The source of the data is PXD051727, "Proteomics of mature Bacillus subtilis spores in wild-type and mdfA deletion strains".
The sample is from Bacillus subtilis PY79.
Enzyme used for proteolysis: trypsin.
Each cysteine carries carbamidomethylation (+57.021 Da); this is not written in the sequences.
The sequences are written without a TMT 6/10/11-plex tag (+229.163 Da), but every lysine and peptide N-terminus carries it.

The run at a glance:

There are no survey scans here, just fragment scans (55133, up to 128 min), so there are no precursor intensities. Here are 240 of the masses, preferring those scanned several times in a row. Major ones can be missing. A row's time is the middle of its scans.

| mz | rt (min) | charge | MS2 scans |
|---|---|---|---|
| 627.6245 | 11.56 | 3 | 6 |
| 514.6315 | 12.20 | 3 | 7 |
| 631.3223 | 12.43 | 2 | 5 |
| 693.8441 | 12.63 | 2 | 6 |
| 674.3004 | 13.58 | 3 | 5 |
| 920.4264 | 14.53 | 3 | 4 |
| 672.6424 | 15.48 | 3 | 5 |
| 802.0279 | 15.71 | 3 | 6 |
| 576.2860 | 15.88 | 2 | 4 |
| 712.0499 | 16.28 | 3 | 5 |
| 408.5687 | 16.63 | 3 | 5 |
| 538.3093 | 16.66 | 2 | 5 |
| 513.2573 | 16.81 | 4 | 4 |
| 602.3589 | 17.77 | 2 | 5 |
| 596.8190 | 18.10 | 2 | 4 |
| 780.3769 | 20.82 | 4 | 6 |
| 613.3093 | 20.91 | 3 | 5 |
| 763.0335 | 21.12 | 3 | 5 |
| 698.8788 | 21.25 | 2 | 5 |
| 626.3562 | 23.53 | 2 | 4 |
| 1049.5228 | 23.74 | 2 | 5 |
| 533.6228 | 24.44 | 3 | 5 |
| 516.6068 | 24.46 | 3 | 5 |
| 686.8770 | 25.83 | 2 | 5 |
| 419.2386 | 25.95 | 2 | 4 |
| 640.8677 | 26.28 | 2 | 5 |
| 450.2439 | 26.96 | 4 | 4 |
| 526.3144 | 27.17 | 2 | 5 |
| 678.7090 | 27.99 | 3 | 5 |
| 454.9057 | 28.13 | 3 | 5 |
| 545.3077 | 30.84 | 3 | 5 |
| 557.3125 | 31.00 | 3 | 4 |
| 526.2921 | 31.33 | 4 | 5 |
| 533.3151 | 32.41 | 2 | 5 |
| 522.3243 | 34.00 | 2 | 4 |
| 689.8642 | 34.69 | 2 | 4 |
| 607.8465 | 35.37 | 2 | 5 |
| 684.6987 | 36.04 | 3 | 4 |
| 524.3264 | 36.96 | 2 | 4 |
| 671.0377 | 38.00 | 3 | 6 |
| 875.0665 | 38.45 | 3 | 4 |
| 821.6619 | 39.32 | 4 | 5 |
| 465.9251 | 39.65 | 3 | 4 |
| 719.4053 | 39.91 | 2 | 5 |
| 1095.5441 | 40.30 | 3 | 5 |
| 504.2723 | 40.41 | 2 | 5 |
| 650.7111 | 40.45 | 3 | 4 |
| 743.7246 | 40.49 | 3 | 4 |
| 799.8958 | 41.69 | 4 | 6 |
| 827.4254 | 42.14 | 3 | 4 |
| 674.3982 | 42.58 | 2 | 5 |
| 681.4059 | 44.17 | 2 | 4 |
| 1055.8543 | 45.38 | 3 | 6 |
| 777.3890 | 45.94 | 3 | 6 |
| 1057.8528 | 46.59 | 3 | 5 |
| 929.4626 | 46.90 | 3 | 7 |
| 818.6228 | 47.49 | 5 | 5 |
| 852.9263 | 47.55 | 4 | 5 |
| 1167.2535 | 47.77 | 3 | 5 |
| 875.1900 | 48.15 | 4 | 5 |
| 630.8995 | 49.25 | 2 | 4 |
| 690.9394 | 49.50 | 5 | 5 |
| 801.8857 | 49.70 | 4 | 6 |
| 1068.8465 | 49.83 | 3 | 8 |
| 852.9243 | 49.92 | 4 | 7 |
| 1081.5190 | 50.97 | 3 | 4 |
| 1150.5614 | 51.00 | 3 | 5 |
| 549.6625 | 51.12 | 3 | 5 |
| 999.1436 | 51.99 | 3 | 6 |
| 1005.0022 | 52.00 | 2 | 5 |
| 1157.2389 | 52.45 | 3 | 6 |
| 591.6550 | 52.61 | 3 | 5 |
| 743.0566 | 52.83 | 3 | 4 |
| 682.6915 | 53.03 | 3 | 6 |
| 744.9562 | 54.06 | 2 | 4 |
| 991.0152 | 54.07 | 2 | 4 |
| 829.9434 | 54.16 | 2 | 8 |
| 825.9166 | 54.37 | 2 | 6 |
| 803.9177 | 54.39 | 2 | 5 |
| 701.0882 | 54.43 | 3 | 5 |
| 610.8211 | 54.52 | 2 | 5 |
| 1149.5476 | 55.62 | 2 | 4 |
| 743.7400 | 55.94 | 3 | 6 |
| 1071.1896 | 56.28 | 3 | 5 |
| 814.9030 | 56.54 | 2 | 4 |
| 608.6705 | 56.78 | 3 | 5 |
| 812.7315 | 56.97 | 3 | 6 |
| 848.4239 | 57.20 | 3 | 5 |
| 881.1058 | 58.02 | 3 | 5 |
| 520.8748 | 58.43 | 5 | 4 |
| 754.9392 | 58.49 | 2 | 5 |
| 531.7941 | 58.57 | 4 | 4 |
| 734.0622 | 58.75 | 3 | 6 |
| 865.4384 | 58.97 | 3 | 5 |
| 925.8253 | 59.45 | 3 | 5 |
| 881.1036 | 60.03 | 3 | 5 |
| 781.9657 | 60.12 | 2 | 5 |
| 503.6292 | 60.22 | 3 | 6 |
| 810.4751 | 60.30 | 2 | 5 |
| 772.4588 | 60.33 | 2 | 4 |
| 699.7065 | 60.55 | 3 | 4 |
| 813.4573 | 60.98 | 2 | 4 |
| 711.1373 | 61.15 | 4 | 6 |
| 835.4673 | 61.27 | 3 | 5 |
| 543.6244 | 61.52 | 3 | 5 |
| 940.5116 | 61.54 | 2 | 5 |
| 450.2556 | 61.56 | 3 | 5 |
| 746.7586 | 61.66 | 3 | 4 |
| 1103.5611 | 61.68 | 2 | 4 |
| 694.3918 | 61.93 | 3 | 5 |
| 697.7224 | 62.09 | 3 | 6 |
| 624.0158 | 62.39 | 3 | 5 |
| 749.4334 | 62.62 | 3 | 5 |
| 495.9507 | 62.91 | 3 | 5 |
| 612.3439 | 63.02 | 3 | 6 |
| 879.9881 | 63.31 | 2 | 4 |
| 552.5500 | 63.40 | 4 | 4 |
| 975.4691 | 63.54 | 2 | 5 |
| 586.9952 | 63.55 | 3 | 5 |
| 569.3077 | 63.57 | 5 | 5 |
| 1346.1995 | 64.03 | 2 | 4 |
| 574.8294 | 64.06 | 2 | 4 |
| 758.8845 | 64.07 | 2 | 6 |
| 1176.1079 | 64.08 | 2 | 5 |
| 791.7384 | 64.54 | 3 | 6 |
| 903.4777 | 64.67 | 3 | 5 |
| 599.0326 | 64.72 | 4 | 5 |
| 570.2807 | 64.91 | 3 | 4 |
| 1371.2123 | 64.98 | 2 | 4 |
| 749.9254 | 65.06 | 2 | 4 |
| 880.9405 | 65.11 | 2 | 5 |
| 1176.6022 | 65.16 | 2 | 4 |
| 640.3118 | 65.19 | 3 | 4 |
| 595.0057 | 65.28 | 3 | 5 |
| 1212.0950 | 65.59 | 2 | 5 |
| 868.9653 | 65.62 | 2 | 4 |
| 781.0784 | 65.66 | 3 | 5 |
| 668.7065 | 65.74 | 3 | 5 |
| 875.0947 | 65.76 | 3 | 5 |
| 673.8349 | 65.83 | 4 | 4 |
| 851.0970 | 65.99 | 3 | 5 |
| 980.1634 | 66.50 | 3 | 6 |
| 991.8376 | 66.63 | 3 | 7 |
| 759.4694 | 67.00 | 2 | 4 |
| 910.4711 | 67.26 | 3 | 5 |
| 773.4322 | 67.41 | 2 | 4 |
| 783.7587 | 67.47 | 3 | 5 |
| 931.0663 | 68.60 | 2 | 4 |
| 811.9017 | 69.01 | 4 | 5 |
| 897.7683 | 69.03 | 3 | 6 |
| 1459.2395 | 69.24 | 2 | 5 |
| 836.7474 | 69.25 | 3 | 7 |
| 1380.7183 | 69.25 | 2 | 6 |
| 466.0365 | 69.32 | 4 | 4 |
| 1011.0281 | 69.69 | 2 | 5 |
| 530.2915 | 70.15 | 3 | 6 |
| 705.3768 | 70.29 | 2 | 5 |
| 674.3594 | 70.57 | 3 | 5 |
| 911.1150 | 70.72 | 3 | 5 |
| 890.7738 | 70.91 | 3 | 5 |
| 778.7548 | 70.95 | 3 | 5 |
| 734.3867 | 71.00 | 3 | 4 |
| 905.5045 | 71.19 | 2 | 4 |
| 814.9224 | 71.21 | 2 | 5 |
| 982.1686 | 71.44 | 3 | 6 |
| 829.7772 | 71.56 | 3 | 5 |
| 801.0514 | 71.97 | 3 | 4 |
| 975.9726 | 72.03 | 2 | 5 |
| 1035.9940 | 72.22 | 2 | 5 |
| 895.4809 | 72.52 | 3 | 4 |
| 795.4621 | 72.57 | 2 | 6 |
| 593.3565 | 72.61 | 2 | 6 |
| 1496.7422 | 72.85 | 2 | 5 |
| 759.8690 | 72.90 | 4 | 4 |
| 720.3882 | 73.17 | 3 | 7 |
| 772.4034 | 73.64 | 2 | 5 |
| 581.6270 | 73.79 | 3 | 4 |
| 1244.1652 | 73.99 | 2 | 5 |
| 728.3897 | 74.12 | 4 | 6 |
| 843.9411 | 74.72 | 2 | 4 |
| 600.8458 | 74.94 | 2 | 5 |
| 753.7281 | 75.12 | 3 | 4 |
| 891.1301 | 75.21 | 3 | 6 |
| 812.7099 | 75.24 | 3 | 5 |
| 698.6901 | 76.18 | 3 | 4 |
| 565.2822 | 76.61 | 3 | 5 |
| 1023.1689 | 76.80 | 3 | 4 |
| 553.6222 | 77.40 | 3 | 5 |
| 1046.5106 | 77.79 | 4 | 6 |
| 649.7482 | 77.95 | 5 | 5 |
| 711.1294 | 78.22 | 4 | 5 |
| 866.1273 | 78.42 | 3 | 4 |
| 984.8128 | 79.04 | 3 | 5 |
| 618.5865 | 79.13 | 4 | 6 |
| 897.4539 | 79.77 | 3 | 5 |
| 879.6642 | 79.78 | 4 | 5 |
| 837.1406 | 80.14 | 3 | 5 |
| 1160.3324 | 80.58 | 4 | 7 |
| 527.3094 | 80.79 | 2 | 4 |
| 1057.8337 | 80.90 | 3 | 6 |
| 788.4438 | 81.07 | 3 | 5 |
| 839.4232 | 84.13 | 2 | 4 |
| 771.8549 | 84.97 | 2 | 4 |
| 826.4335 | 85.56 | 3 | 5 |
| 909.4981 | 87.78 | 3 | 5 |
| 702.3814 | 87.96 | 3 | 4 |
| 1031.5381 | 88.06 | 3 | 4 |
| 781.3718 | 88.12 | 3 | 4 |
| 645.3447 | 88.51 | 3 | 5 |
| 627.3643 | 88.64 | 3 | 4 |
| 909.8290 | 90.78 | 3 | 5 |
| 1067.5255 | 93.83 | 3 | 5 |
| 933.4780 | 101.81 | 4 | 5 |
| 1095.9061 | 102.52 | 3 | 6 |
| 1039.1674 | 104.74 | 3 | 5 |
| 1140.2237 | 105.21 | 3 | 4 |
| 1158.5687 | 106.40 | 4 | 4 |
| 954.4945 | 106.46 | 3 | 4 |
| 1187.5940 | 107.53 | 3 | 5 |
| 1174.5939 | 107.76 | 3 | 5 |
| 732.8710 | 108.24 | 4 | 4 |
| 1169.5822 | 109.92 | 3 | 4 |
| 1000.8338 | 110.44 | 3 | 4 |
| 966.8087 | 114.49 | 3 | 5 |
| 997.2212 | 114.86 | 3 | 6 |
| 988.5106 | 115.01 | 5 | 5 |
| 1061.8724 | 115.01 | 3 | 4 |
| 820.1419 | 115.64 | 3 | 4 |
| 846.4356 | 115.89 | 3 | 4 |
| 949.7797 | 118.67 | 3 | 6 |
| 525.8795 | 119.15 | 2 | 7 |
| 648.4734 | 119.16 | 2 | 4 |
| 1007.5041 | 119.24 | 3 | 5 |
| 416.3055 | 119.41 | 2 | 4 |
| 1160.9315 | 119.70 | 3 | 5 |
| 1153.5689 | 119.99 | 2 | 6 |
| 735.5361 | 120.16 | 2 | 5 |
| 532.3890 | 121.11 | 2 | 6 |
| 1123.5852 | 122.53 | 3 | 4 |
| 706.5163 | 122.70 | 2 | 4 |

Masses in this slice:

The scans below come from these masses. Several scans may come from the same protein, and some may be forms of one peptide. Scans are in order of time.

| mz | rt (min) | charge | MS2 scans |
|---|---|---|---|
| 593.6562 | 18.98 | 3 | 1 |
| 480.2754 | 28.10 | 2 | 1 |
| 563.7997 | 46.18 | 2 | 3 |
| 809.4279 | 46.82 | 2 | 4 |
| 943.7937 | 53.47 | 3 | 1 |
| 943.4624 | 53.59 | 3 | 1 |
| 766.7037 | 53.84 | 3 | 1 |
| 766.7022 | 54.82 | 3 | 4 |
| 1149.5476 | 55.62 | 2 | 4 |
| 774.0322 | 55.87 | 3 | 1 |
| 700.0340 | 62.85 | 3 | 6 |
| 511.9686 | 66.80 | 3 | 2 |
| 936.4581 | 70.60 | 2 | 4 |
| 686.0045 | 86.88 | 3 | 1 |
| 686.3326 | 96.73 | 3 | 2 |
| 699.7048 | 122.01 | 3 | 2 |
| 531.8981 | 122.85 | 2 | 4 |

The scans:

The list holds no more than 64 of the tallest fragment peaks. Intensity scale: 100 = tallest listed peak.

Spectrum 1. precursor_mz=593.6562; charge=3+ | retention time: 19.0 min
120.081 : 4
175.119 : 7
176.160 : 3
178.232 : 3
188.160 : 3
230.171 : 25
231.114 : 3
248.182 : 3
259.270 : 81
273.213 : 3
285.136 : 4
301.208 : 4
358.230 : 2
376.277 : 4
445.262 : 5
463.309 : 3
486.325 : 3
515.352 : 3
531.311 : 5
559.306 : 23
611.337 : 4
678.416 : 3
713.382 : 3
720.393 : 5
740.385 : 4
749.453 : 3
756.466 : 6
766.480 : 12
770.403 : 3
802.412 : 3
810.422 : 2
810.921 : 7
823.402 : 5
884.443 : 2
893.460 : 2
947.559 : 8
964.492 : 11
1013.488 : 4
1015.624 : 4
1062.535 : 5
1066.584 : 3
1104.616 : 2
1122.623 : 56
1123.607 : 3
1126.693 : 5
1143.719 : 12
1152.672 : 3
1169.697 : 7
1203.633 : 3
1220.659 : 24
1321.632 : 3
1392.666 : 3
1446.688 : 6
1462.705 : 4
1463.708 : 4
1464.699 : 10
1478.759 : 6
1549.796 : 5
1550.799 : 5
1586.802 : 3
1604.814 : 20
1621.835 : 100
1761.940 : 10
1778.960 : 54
Candidate: AGSNPGGNEAYKR 0.99
Source protein: LOG family protein YvdD (yvdD, O06986)
Annotation: 175.119 [y1]; 230.171 [tag ion]; 273.213 [a1]; 301.208 [b1]; 358.230 [b2]; 445.262 [b3]; 515.352 [y2-NH3]; 531.311 [a4]; 559.306 [b4]; 678.416 [y3-NH3]; 713.382 [b6]; 749.453 [y4-NH3]; 766.480 [y4]; 770.403 [b7]; 884.443 [b8]; 1013.488 [b9]; 1066.584 [y7]; 1123.607 [y8]; 1203.633 [y9-NH3]; 1220.659 [y9]; 1478.759 [y12]; 1778.960 [parent]

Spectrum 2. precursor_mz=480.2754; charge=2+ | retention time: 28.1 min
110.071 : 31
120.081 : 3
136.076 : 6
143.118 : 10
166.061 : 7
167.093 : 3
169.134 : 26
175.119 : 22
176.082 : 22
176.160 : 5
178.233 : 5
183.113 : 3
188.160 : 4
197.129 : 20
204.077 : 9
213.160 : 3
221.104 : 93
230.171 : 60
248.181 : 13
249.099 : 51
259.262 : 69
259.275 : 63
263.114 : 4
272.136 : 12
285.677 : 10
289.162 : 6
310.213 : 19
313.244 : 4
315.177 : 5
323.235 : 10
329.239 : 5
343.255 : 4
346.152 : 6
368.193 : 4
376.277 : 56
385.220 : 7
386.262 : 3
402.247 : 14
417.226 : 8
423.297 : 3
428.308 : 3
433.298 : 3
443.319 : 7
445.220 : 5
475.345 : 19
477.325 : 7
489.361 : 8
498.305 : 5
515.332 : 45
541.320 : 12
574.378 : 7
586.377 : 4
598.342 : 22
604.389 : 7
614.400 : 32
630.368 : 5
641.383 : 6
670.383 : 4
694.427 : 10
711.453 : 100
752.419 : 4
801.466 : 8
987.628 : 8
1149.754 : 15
Candidate: unassigned

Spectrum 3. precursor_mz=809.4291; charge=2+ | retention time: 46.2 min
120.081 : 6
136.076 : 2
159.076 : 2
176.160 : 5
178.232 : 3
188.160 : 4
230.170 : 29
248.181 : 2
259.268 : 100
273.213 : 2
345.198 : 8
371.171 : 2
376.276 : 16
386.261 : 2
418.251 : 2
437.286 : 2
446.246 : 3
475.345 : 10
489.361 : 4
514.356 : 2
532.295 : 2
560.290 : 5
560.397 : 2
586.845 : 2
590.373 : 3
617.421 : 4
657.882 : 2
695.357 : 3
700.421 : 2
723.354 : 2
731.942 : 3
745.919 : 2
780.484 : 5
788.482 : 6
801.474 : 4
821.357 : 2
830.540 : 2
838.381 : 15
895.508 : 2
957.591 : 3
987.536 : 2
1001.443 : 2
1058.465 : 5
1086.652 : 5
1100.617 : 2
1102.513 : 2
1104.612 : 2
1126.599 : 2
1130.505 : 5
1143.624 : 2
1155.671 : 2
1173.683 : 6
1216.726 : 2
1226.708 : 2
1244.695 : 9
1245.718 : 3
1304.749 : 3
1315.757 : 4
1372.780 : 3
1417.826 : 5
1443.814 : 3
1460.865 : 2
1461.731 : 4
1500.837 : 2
Candidate: DTNYDYGAIK 0.99
Source protein: Extracellular metalloprotease (mpr, P39790)
Annotation: 136.076 [immonium Y]; 230.170 [tag ion]; 345.198 [b1]; 376.276 [y1]; 418.251 [a2]; 446.246 [b2]; 489.361 [y2]; 532.295 [a3]; 560.290 [b3]; 560.397 [y3]; 617.421 [y4]; 695.357 [a4]; 723.354 [b4]; 780.484 [y5]; 821.357 [b5-NH3]; 838.381 [b5]; 895.508 [y6]; 1001.443 [b6]; 1058.465 [b7]

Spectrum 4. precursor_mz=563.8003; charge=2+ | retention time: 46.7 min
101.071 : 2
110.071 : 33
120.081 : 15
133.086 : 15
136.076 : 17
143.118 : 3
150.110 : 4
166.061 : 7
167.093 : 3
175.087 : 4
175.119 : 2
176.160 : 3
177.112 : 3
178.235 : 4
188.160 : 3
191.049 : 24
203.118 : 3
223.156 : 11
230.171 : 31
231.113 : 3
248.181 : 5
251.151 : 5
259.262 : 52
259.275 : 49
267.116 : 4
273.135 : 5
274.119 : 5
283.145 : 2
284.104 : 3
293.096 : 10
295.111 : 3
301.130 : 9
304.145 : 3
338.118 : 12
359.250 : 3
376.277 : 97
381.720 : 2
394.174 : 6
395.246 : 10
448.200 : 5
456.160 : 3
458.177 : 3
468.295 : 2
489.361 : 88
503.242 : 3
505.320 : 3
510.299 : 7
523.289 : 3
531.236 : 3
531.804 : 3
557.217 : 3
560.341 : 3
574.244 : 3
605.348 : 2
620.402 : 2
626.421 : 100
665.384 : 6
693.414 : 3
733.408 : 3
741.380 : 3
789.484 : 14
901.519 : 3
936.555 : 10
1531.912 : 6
Candidate: not identified

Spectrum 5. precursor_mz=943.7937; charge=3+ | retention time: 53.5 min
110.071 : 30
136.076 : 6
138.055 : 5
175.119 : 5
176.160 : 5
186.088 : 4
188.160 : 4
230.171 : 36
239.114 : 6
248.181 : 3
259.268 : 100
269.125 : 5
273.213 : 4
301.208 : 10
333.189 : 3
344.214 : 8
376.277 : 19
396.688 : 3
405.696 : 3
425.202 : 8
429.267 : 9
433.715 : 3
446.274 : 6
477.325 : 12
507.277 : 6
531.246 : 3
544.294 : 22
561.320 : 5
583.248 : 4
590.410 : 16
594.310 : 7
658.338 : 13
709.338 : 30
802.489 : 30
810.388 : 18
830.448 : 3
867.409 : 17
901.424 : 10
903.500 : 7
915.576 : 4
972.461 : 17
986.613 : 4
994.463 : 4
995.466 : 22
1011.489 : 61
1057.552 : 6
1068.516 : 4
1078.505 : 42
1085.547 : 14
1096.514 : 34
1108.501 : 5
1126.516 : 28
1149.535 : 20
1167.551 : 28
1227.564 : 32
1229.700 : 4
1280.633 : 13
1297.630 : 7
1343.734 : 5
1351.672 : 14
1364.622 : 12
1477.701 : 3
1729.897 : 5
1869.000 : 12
Candidate: NYSDTGQTAIAIHTN[Deamidated]GGSSYNLGTR selected as M+1 0.90
Source protein: Extracellular metalloprotease (mpr, P39790)
Annotation: 110.071 [immonium H]; 136.076 [immonium Y]; 175.119 [y1]; 186.088 [int GQ]; 230.171 [tag ion]; 239.114 [int HT]; 333.189 [y3]; 344.214 [b1]; 446.274 [y4]; 507.277 [b2]; 594.310 [b3]; 709.338 [b4]; 810.388 [b5]; 867.409 [b6]; 994.463 [y10-NH3]; 995.466 [b7]; 1011.489 [y10]; 1068.516 [a8]; 1078.505 [b8-H2O]; 1096.514 [b8]; 1108.501 [y11-H2O]; 1126.516 [y11]; 1149.535 [b9-H2O]; 1167.551 [b9]; 1227.564 [y12]; 1280.633 [b10]; 1351.672 [b11]; 1364.622 [y13]; 1477.701 [y14]

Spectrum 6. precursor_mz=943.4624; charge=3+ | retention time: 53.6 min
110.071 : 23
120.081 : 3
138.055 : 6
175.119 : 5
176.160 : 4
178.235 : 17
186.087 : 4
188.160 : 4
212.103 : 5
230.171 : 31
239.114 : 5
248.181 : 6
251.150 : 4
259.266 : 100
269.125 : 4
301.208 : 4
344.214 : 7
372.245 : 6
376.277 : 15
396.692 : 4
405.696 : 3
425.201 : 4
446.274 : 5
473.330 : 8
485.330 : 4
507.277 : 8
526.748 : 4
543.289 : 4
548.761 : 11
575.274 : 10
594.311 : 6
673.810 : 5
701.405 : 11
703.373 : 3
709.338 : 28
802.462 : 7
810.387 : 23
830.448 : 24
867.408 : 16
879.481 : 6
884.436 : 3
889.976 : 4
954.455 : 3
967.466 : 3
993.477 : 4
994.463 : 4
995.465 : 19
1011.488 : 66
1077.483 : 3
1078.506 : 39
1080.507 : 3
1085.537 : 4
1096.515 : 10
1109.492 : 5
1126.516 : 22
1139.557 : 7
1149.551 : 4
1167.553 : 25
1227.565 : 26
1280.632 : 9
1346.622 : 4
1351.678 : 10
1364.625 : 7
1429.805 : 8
Candidate: NYSDTGQTAIAIHTN[Deamidated]GGSSYNLGTR 0.99
Source protein: Extracellular metalloprotease (mpr, P39790)
Annotation: 110.071 [immonium H]; 175.119 [y1]; 186.087 [int GQ]; 230.171 [tag ion]; 239.114 [int HT]; 251.150 [int IH]; 344.214 [b1]; 446.274 [y4]; 507.277 [b2]; 543.289 [y5-NH3]; 594.311 [b3]; 673.810 [y13-H2O++]; 709.338 [b4]; 810.387 [b5]; 867.408 [b6]; 967.466 [a7]; 993.477 [y10-H2O]; 994.463 [y10-NH3]; 995.465 [b7]; 1011.488 [y10]; 1078.506 [b8-H2O]; 1096.515 [b8]; 1109.492 [y11-NH3]; 1126.516 [y11]; 1139.557 [a9]; 1149.551 [b9-H2O]; 1167.553 [b9]; 1227.565 [y12]; 1280.632 [b10]; 1346.622 [y13-H2O]; 1351.678 [b11]; 1364.625 [y13]

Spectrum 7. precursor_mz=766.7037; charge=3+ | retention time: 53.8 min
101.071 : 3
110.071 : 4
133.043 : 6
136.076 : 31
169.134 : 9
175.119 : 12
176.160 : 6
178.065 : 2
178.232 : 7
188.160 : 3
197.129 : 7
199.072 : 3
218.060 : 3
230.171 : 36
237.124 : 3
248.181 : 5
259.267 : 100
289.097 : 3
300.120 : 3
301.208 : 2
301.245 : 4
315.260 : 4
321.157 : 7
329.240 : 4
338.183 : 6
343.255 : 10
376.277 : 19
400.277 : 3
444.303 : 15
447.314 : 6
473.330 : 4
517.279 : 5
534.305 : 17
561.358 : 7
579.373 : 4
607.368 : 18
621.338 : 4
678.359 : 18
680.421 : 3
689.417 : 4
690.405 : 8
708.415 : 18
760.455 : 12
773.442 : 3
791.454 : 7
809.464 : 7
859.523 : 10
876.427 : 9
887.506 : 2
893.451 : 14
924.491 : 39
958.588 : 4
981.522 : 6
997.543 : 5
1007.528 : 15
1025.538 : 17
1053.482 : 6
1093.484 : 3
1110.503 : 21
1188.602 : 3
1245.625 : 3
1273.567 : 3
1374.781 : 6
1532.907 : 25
Candidate: LTYTTDTYGCQSGSPVYR 0.99
Source protein: Extracellular metalloprotease (mpr, P39790)
Annotation: 101.071 [immonium Q]; 133.043 [immonium C(cam)]; 136.076 [immonium Y]; 169.134 [int PV-CO]; 175.119 [y1]; 197.129 [int PV]; 218.060 [int GC]; 230.171 [tag ion]; 289.097 [int CQ]; 315.260 [a1]; 321.157 [y2-NH3]; 338.183 [y2]; 343.255 [b1]; 444.303 [b2]; 517.279 [y4-NH3]; 534.305 [y4]; 579.373 [a3]; 607.368 [b3]; 621.338 [y5]; 678.359 [y6]; 680.421 [a4]; 690.405 [b4-H2O]; 708.415 [b4]; 791.454 [b5-H2O]; 809.464 [b5]; 876.427 [y8-NH3]; 893.451 [y8]; 924.491 [b6]; 997.543 [a7]; 1007.528 [b7-H2O]; 1025.538 [b7]; 1053.482 [y9]; 1093.484 [y10-NH3]; 1110.503 [y10]; 1188.602 [b8]; 1245.625 [b9]; 1273.567 [y11]

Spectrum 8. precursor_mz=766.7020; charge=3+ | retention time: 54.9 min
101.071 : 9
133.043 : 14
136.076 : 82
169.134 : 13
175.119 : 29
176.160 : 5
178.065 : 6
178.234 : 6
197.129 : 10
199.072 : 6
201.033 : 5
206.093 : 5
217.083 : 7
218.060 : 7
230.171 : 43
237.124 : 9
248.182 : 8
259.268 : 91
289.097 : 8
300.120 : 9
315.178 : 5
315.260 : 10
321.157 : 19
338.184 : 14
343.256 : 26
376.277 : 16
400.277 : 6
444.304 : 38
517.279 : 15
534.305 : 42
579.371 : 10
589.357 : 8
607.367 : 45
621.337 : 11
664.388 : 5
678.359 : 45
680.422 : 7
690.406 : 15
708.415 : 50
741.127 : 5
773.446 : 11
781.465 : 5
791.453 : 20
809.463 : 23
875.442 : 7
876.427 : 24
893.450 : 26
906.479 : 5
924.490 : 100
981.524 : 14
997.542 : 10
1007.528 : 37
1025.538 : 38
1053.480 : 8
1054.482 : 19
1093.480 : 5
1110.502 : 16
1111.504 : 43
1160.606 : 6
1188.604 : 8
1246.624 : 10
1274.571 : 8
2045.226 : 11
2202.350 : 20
Same precursor as scan 7. Recurring here: that scan's y1, y2, y4, y5, y6, y8, y9 and y10.
Candidate: LTYTTDTYGCQSGSPVYR 0.99
Source protein: Extracellular metalloprotease (mpr, P39790)
Annotation: 101.071 [immonium Q]; 133.043 [immonium C(cam)]; 136.076 [immonium Y]; 169.134 [int PV-CO]; 175.119 [y1]; 197.129 [int PV]; 199.072 [int TD-H2O]; 217.083 [int TD]; 218.060 [int GC]; 230.171 [tag ion]; 289.097 [int CQ]; 315.260 [a1]; 321.157 [y2-NH3]; 338.184 [y2]; 343.256 [b1]; 444.304 [b2]; 517.279 [y4-NH3]; 534.305 [y4]; 579.371 [a3]; 589.357 [b3-H2O]; 607.367 [b3]; 621.337 [y5]; 678.359 [y6]; 680.422 [a4]; 690.406 [b4-H2O]; 708.415 [b4]; 781.465 [a5]; 791.453 [b5-H2O]; 809.463 [b5]; 875.442 [y8-H2O]; 876.427 [y8-NH3]; 893.450 [y8]; 906.479 [b6-H2O]; 924.490 [b6]; 997.542 [a7]; 1007.528 [b7-H2O]; 1025.538 [b7]; 1053.480 [y9]; 1093.480 [y10-NH3]; 1110.502 [y10]; 1160.606 [a8]; 1188.604 [b8]

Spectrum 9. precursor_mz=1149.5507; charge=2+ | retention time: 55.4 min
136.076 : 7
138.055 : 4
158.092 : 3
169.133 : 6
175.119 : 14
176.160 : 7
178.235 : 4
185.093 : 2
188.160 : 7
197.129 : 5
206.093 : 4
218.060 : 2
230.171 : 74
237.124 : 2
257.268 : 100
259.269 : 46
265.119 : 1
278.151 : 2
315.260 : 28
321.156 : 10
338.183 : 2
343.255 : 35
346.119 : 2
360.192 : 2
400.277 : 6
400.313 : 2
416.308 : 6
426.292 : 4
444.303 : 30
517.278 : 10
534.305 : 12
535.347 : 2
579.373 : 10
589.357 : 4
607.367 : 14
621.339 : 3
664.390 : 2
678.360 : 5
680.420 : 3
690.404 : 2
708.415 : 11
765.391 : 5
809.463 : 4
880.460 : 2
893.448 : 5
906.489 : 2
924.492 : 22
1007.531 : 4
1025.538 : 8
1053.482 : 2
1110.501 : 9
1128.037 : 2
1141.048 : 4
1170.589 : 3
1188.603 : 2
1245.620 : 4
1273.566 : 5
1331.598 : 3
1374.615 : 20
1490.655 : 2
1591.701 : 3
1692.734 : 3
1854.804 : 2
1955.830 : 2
Same neutral mass as scan 7, in a different charge state, but 2 min later. The peaks in common include scan 7's y2, y4, y5, y6, y8, y9, y10 and y11.
Candidate: LTYTTDTYGCQSGSPVYR 0.99
Source protein: Extracellular metalloprotease (mpr, P39790)
Annotation: 136.076 [immonium Y]; 158.092 [y1-NH3]; 169.133 [int PV-CO]; 175.119 [y1]; 185.093 [int SP]; 197.129 [int PV]; 218.060 [int GC]; 230.171 [tag ion]; 237.124 [int TY-CO]; 265.119 [int TY]; 315.260 [a1]; 321.156 [y2-NH3]; 338.183 [y2]; 343.255 [b1]; 346.119 [int GCQ]; 360.192 [int PVY]; 416.308 [a2]; 426.292 [b2-H2O]; 444.303 [b2]; 517.278 [y4-NH3]; 534.305 [y4]; 579.373 [a3]; 589.357 [b3-H2O]; 607.367 [b3]; 621.339 [y5]; 678.360 [y6]; 680.420 [a4]; 690.404 [b4-H2O]; 708.415 [b4]; 765.391 [y7]; 809.463 [b5]; 893.448 [y8]; 924.492 [b6]; 1007.531 [b7-H2O]; 1025.538 [b7]; 1053.482 [y9]; 1110.501 [y10]; 1141.048 [parent-NH3++]; 1170.589 [b8-H2O]; 1188.603 [b8]; 1245.620 [b9]; 1273.566 [y11]; 1374.615 [y12]; 1854.804 [y16]

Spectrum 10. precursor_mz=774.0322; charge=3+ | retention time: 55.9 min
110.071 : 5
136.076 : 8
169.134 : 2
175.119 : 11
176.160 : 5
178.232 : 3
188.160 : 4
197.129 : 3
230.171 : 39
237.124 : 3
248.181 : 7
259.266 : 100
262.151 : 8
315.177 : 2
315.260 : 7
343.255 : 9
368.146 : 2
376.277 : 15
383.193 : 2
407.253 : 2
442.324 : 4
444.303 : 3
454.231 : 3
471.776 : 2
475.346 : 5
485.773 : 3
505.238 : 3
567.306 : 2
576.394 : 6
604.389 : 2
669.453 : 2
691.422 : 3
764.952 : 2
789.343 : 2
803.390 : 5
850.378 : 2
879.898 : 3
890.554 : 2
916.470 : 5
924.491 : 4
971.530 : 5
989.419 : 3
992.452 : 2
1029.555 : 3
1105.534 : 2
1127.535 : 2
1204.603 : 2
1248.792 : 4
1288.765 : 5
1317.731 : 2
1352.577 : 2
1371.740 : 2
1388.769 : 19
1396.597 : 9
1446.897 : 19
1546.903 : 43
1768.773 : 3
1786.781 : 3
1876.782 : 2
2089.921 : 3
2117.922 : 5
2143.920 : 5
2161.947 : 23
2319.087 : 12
Candidate: unknown

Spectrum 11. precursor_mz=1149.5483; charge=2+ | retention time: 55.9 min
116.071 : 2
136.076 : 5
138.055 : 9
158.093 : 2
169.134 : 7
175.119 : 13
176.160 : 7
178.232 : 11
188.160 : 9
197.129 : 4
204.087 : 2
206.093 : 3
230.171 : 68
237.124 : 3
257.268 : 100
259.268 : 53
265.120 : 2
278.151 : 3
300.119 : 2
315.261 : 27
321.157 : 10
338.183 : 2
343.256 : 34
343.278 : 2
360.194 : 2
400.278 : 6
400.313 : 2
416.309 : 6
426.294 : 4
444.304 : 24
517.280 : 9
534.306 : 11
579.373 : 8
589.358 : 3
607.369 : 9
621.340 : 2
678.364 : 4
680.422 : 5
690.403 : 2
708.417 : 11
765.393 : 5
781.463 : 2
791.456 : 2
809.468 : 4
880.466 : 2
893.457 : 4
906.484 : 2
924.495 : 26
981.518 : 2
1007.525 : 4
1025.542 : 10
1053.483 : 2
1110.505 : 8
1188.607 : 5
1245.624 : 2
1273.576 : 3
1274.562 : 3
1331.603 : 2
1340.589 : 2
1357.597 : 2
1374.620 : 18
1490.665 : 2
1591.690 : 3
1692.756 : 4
Same neutral mass as scan 8, at another charge. Shared peaks include that scan's y1, y2, y4, y5, y6, y8, y9 and y10.
Candidate: LTYTTDTYGCQSGSPVYR 0.99
Source protein: Extracellular metalloprotease (mpr, P39790)
Annotation: 136.076 [immonium Y]; 158.093 [y1-NH3]; 169.134 [int PV-CO]; 175.119 [y1]; 197.129 [int PV]; 230.171 [tag ion]; 237.124 [int TY-CO]; 265.120 [int TY]; 315.261 [a1]; 321.157 [y2-NH3]; 338.183 [y2]; 343.256 [b1]; 360.194 [int PVY]; 416.309 [a2]; 426.294 [b2-H2O]; 444.304 [b2]; 517.280 [y4-NH3]; 534.306 [y4]; 579.373 [a3]; 589.358 [b3-H2O]; 607.369 [b3]; 621.340 [y5]; 678.364 [y6]; 680.422 [a4]; 690.403 [b4-H2O]; 708.417 [b4]; 765.393 [y7]; 791.456 [b5-H2O]; 809.468 [b5]; 893.457 [y8]; 906.484 [b6-H2O]; 924.495 [b6]; 1007.525 [b7-H2O]; 1025.542 [b7]; 1053.483 [y9]; 1110.505 [y10]; 1188.607 [b8]; 1245.624 [b9]; 1273.576 [y11]; 1357.597 [y12-NH3]; 1374.620 [y12]

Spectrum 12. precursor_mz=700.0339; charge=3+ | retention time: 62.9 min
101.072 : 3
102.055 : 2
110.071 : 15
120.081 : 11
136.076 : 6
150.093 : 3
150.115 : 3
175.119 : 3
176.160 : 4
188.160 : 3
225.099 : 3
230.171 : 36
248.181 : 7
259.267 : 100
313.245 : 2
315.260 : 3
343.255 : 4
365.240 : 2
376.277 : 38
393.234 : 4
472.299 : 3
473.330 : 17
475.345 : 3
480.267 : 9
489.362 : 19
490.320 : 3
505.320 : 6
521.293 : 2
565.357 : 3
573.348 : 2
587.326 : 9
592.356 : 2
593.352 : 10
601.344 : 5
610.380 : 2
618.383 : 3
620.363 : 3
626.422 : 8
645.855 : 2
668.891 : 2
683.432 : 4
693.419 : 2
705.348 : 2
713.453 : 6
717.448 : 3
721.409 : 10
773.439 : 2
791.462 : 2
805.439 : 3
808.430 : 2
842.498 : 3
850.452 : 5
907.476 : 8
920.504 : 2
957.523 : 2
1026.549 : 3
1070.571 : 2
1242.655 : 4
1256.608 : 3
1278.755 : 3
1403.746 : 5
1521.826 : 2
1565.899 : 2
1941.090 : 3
Candidate: YSIQEGFSN[Deamidated]ESHLK 0.99
Source protein: LOG family protein YvdD (yvdD, O06986)
Annotation: 101.072 [immonium Q]; 102.055 [immonium E]; 110.071 [immonium H]; 120.081 [immonium F]; 136.076 [immonium Y]; 230.171 [tag ion]; 365.240 [a1]; 376.277 [y1]; 393.234 [b1]; 480.267 [b2]; 489.362 [y2]; 565.357 [a3]; 593.352 [b3]; 626.422 [y3]; 693.419 [a4]; 713.453 [y4]; 721.409 [b4]; 842.498 [y5]; 850.452 [b5]; 907.476 [b6]; 957.523 [y6]; 1026.549 [y7-H2O]; 1256.608 [b9]

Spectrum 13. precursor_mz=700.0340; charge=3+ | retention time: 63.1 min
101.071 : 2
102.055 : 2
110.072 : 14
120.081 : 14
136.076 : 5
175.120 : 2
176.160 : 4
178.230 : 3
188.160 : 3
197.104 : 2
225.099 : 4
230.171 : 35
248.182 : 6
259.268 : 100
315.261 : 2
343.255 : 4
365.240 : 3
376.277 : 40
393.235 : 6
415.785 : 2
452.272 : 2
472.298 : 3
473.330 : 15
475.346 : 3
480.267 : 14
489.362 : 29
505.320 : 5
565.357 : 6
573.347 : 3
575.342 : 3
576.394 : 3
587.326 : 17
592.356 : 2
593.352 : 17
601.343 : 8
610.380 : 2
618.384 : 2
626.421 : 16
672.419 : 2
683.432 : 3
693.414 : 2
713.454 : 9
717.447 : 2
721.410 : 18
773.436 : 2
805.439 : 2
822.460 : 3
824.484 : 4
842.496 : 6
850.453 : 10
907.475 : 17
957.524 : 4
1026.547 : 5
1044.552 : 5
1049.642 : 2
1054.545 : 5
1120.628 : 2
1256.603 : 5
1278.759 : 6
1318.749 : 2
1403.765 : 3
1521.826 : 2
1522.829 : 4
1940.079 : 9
The same precursor as scan 12 and at about the same time. The peaks in common include scan 12's b6, b9, y1, y2, y3, y4, y5 and y6.
Candidate: YSIQEGFSN[Deamidated]ESHLK 0.99
Source protein: LOG family protein YvdD (yvdD, O06986)
Annotation: 101.071 [immonium Q]; 102.055 [immonium E]; 110.072 [immonium H]; 120.081 [immonium F]; 136.076 [immonium Y]; 197.104 [int SH-CO]; 225.099 [int SH]; 230.171 [tag ion]; 365.240 [a1]; 376.277 [y1]; 393.235 [b1]; 452.272 [a2]; 480.267 [b2]; 489.362 [y2]; 565.357 [a3]; 575.342 [b3-H2O]; 593.352 [b3]; 626.421 [y3]; 693.414 [a4]; 713.454 [y4]; 721.410 [b4]; 822.460 [a5]; 824.484 [y5-H2O]; 842.496 [y5]; 850.453 [b5]; 907.475 [b6]; 957.524 [y6]; 1026.547 [y7-H2O]; 1044.552 [y7]; 1054.545 [b7]; 1256.603 [b9]

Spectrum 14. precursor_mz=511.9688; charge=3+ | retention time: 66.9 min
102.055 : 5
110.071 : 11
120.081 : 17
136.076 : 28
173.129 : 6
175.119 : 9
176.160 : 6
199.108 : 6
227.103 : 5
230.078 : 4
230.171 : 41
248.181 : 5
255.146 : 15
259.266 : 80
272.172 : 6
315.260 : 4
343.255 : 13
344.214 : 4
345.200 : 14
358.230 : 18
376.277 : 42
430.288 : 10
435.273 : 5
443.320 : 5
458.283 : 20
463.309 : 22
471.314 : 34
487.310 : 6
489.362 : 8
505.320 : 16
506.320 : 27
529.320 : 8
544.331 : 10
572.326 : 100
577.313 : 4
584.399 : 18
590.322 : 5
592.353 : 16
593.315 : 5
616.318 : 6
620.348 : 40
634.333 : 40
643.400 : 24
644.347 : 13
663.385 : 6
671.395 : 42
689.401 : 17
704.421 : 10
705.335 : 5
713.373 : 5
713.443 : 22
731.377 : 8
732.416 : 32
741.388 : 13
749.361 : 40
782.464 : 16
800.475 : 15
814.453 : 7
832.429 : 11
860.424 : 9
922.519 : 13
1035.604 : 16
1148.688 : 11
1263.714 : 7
Candidate: LYPELPESK 0.98
Source protein: Coproheme decarboxylase (chdC, P39645)
Annotation: 102.055 [immonium E]; 136.076 [immonium Y]; 230.171 [tag ion]; 315.260 [a1]; 343.255 [b1]; 376.277 [y1]; 463.309 [y2]; 506.320 [b2]; 592.353 [y3]; 671.395 [y4-H2O]; 689.401 [y4]; 704.421 [a4]; 732.416 [b4]
Probable second peptide in the scan: QILESIDEK, 3+, precursor 511.64. Ions: 471.314 [b2]; 505.320 [y2]; 584.399 [b3]; 620.348 [y3]; 713.443 [b4]; 800.475 [b5]

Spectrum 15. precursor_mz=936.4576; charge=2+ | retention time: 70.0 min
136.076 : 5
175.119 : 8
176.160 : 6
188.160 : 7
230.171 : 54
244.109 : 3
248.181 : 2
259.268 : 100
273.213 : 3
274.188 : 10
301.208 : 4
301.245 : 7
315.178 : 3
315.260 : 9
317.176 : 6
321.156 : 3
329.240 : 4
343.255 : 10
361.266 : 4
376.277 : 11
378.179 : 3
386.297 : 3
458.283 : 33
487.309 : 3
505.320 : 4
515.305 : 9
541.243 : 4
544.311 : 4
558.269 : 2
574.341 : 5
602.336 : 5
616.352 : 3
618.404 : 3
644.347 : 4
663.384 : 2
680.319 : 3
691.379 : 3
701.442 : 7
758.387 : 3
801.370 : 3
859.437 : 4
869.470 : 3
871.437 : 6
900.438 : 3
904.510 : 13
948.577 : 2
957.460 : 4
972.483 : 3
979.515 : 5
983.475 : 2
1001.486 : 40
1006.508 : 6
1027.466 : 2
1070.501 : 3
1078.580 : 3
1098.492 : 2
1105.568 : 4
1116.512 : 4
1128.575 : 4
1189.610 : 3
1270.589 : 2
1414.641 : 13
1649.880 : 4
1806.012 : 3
Candidate: LN[Deamidated]GSPGN[Deamidated]TVGWYGYR 0.99
Source protein: Extracellular metalloprotease (mpr, P39790)
Annotation: 136.076 [immonium Y]; 175.119 [y1]; 230.171 [tag ion]; 315.260 [a1]; 321.156 [y2-NH3]; 343.255 [b1]; 378.179 [y3-NH3]; 458.283 [b2]; 487.309 [a3]; 515.305 [b3]; 541.243 [y4-NH3]; 558.269 [y4]; 574.341 [a4]; 602.336 [b4]; 801.370 [y6]; 871.437 [b7]; 900.438 [y7]; 972.483 [b8]; 983.475 [y8-H2O]; 1001.486 [y8]; 1116.512 [y9]; 1128.575 [b10]; 1270.589 [y11]; 1414.641 [y13]

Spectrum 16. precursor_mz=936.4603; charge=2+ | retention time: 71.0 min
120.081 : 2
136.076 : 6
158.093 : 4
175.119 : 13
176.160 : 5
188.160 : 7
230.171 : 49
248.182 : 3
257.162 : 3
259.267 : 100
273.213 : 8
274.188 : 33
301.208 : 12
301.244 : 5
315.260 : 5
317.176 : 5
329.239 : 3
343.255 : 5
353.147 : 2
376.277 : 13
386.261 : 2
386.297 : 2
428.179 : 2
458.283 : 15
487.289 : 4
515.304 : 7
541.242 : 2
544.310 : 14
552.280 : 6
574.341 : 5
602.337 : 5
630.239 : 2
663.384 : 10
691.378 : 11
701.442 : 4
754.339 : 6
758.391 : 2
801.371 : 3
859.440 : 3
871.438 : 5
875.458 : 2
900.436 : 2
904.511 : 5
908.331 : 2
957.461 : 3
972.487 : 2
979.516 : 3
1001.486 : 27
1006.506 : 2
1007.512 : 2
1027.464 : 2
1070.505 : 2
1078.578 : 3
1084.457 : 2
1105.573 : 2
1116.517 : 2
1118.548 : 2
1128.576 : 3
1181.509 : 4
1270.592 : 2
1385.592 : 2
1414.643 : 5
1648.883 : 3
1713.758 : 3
Same precursor as scan 15. Shared peaks include scan 15's b10, y1, y6, y7, y8, y9, y11 and y13.
Candidate: LN[Deamidated]GSPGN[Deamidated]TVGWYGYR 0.99
Source protein: Extracellular metalloprotease (mpr, P39790)
Annotation: 136.076 [immonium Y]; 158.093 [y1-NH3]; 175.119 [y1]; 230.171 [tag ion]; 315.260 [a1]; 343.255 [b1]; 458.283 [b2]; 515.304 [b3]; 541.242 [y4-NH3]; 574.341 [a4]; 602.337 [b4]; 801.371 [y6]; 871.438 [b7]; 900.436 [y7]; 972.487 [b8]; 1001.486 [y8]; 1116.517 [y9]; 1128.576 [b10]; 1270.592 [y11]; 1414.643 [y13]

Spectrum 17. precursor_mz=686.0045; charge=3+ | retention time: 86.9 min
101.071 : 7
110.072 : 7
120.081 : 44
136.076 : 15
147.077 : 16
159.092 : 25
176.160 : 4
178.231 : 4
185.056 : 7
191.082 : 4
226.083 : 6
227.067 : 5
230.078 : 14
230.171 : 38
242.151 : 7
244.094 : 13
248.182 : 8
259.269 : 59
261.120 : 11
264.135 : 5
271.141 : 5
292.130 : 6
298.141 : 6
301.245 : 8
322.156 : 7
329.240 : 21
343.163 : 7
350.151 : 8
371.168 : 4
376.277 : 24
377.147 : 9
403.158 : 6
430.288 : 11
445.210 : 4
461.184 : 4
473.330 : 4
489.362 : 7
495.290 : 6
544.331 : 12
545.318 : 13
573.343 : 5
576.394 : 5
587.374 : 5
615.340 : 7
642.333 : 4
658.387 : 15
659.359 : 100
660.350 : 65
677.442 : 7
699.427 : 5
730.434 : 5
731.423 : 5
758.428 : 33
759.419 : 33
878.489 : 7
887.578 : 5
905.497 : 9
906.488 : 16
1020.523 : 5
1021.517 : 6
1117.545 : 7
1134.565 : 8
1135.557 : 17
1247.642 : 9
Candidate: VTNDVFN[Deamidated]NIQYWANQ 0.80; VTN[Deamidated]DVFNNIQYWANQ 0.10
Source protein: Extracellular metalloprotease (mpr, P39790)
Annotation for the first candidate: 101.071 [immonium Q]; 120.081 [immonium F]; 136.076 [immonium Y]; 147.077 [y1]; 159.092 [immonium W]; 230.078 [int ND]; 230.171 [tag ion]; 242.151 [int IQ]; 244.094 [y2-NH3]; 261.120 [y2]; 264.135 [int QY-CO]; 292.130 [int QY]; 301.245 [a1]; 322.156 [int YW-CO]; 329.240 [b1]; 343.163 [int N[Deamidated]NI]; 350.151 [int YW]; 377.147 [int FN[Deamidated]N]; 430.288 [b2]; 544.331 [b3]; 642.333 [b4-NH3]; 659.359 [b4]; 730.434 [a5]; 758.428 [b5]; 905.497 [b6]; 1020.523 [b7]; 1117.545 [b8-NH3]; 1134.565 [b8]; 1247.642 [b9]

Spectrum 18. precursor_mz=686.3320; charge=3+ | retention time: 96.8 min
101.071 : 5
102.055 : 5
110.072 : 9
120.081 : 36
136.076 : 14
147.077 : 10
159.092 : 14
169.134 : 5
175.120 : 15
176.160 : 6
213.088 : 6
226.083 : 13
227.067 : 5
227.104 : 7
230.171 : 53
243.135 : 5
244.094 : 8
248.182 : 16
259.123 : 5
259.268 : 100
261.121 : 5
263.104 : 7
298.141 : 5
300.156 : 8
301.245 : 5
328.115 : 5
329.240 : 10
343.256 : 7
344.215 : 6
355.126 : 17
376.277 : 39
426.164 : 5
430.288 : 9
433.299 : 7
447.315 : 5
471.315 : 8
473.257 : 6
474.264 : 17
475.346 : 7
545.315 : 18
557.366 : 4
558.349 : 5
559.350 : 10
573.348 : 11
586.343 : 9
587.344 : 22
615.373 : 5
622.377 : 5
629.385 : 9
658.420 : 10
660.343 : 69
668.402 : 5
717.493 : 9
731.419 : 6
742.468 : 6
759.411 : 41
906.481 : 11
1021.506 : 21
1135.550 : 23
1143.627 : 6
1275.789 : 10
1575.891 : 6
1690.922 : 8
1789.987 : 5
Candidate: VTN[Deamidated]DVFN[Deamidated]NIQYWANQ 0.98
Source protein: Extracellular metalloprotease (mpr, P39790)
Annotation: 101.071 [immonium Q]; 120.081 [immonium F]; 136.076 [immonium Y]; 147.077 [y1]; 159.092 [immonium W]; 230.171 [tag ion]; 244.094 [y2-NH3]; 261.121 [y2]; 301.245 [a1]; 329.240 [b1]; 430.288 [b2]; 545.315 [b3]; 660.343 [b4]; 731.419 [a5]; 759.411 [b5]; 906.481 [b6]; 1021.506 [b7]; 1135.550 [b8]

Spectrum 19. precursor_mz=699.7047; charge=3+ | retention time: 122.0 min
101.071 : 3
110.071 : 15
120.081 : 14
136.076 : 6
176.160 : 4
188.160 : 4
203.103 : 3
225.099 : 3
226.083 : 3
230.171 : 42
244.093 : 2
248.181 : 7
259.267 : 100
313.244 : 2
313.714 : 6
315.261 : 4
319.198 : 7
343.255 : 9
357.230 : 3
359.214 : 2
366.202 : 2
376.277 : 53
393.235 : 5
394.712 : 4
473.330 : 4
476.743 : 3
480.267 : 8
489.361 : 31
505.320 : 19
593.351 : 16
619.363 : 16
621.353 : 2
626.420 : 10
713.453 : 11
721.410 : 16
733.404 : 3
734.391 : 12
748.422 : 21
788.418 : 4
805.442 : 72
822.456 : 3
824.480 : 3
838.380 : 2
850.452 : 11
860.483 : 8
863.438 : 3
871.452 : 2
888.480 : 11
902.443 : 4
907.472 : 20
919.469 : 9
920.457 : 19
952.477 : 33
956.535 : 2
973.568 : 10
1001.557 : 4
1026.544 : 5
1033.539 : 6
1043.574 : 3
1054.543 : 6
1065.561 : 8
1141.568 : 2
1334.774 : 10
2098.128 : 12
Compared with scan 12, the neutral mass is about 0.99 Da lighter. The peaks in common include that scan's b3, b4, b5, b6, y1, y2, y3 and y4. Shifted by that mass: that scan's y6 to 956.535.
Candidate: YSIQEGFSNESHLK 0.99
Source protein: LOG family protein YvdD (yvdD, O06986)
Annotation: 101.071 [immonium Q]; 110.071 [immonium H]; 120.081 [immonium F]; 136.076 [immonium Y]; 230.171 [tag ion]; 313.714 [y3++]; 357.230 [y4++]; 376.277 [y1]; 393.235 [b1]; 480.267 [b2]; 489.361 [y2]; 593.351 [b3]; 626.420 [y3]; 713.453 [y4]; 721.410 [b4]; 822.456 [a5]; 824.480 [y5-H2O]; 850.452 [b5]; 907.472 [b6]; 956.535 [y6]; 1026.544 [y7-NH3]; 1043.574 [y7]; 1054.543 [b7]; 1141.568 [b8]

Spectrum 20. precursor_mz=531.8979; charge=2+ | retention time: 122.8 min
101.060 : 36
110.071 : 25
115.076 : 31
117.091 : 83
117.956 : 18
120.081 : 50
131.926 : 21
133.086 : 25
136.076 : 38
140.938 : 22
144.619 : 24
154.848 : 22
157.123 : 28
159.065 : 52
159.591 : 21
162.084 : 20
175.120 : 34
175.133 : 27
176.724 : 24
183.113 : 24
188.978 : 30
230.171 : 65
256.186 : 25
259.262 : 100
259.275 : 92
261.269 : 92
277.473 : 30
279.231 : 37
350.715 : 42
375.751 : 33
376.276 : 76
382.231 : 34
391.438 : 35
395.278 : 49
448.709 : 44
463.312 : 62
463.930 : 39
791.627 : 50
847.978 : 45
Candidate: no confident match

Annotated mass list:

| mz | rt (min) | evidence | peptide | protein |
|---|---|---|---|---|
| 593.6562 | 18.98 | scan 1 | AGSNPGGNEAYKR | yvdD |
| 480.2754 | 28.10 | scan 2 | unknown | - |
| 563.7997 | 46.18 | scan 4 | unknown | - |
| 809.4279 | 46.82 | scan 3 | DTNYDYGAIK | mpr |
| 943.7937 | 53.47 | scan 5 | NYSDTGQTAIAIHTN[Deamidated]GGSSYNLGTR selected as M+1 | mpr |
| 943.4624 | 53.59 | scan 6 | NYSDTGQTAIAIHTN[Deamidated]GGSSYNLGTR | mpr |
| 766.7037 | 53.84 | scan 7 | LTYTTDTYGCQSGSPVYR | mpr |
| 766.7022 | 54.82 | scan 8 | LTYTTDTYGCQSGSPVYR | mpr |
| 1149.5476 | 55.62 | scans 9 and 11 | LTYTTDTYGCQSGSPVYR | mpr |
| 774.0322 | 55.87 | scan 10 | unknown | - |
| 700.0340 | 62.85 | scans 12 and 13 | YSIQEGFSN[Deamidated]ESHLK | yvdD |
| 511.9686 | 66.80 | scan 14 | LYPELPESK | chdC |
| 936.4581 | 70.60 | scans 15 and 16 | LN[Deamidated]GSPGN[Deamidated]TVGWYGYR | mpr |
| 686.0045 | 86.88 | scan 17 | VTNDVFN[Deamidated]NIQYWANQ (site uncertain) | mpr |
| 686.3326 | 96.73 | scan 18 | VTN[Deamidated]DVFN[Deamidated]NIQYWANQ | mpr |
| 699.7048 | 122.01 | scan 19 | YSIQEGFSNESHLK | yvdD |
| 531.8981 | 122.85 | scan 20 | unknown | - |

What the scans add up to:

- Scans 1, 12, 13 and 19: 2 peptides of LOG family protein YvdD (yvdD, O06986). These scans cover residues 8-20 and 148-161 of its 191 residues.
- Scans 3, 5, 6, 7, 8, 9, 11, 15, 16, 17 and 18: 5 peptides of Extracellular metalloprotease (mpr, P39790). These scans cover residues 191-215 and 256-313 of its 313 residues.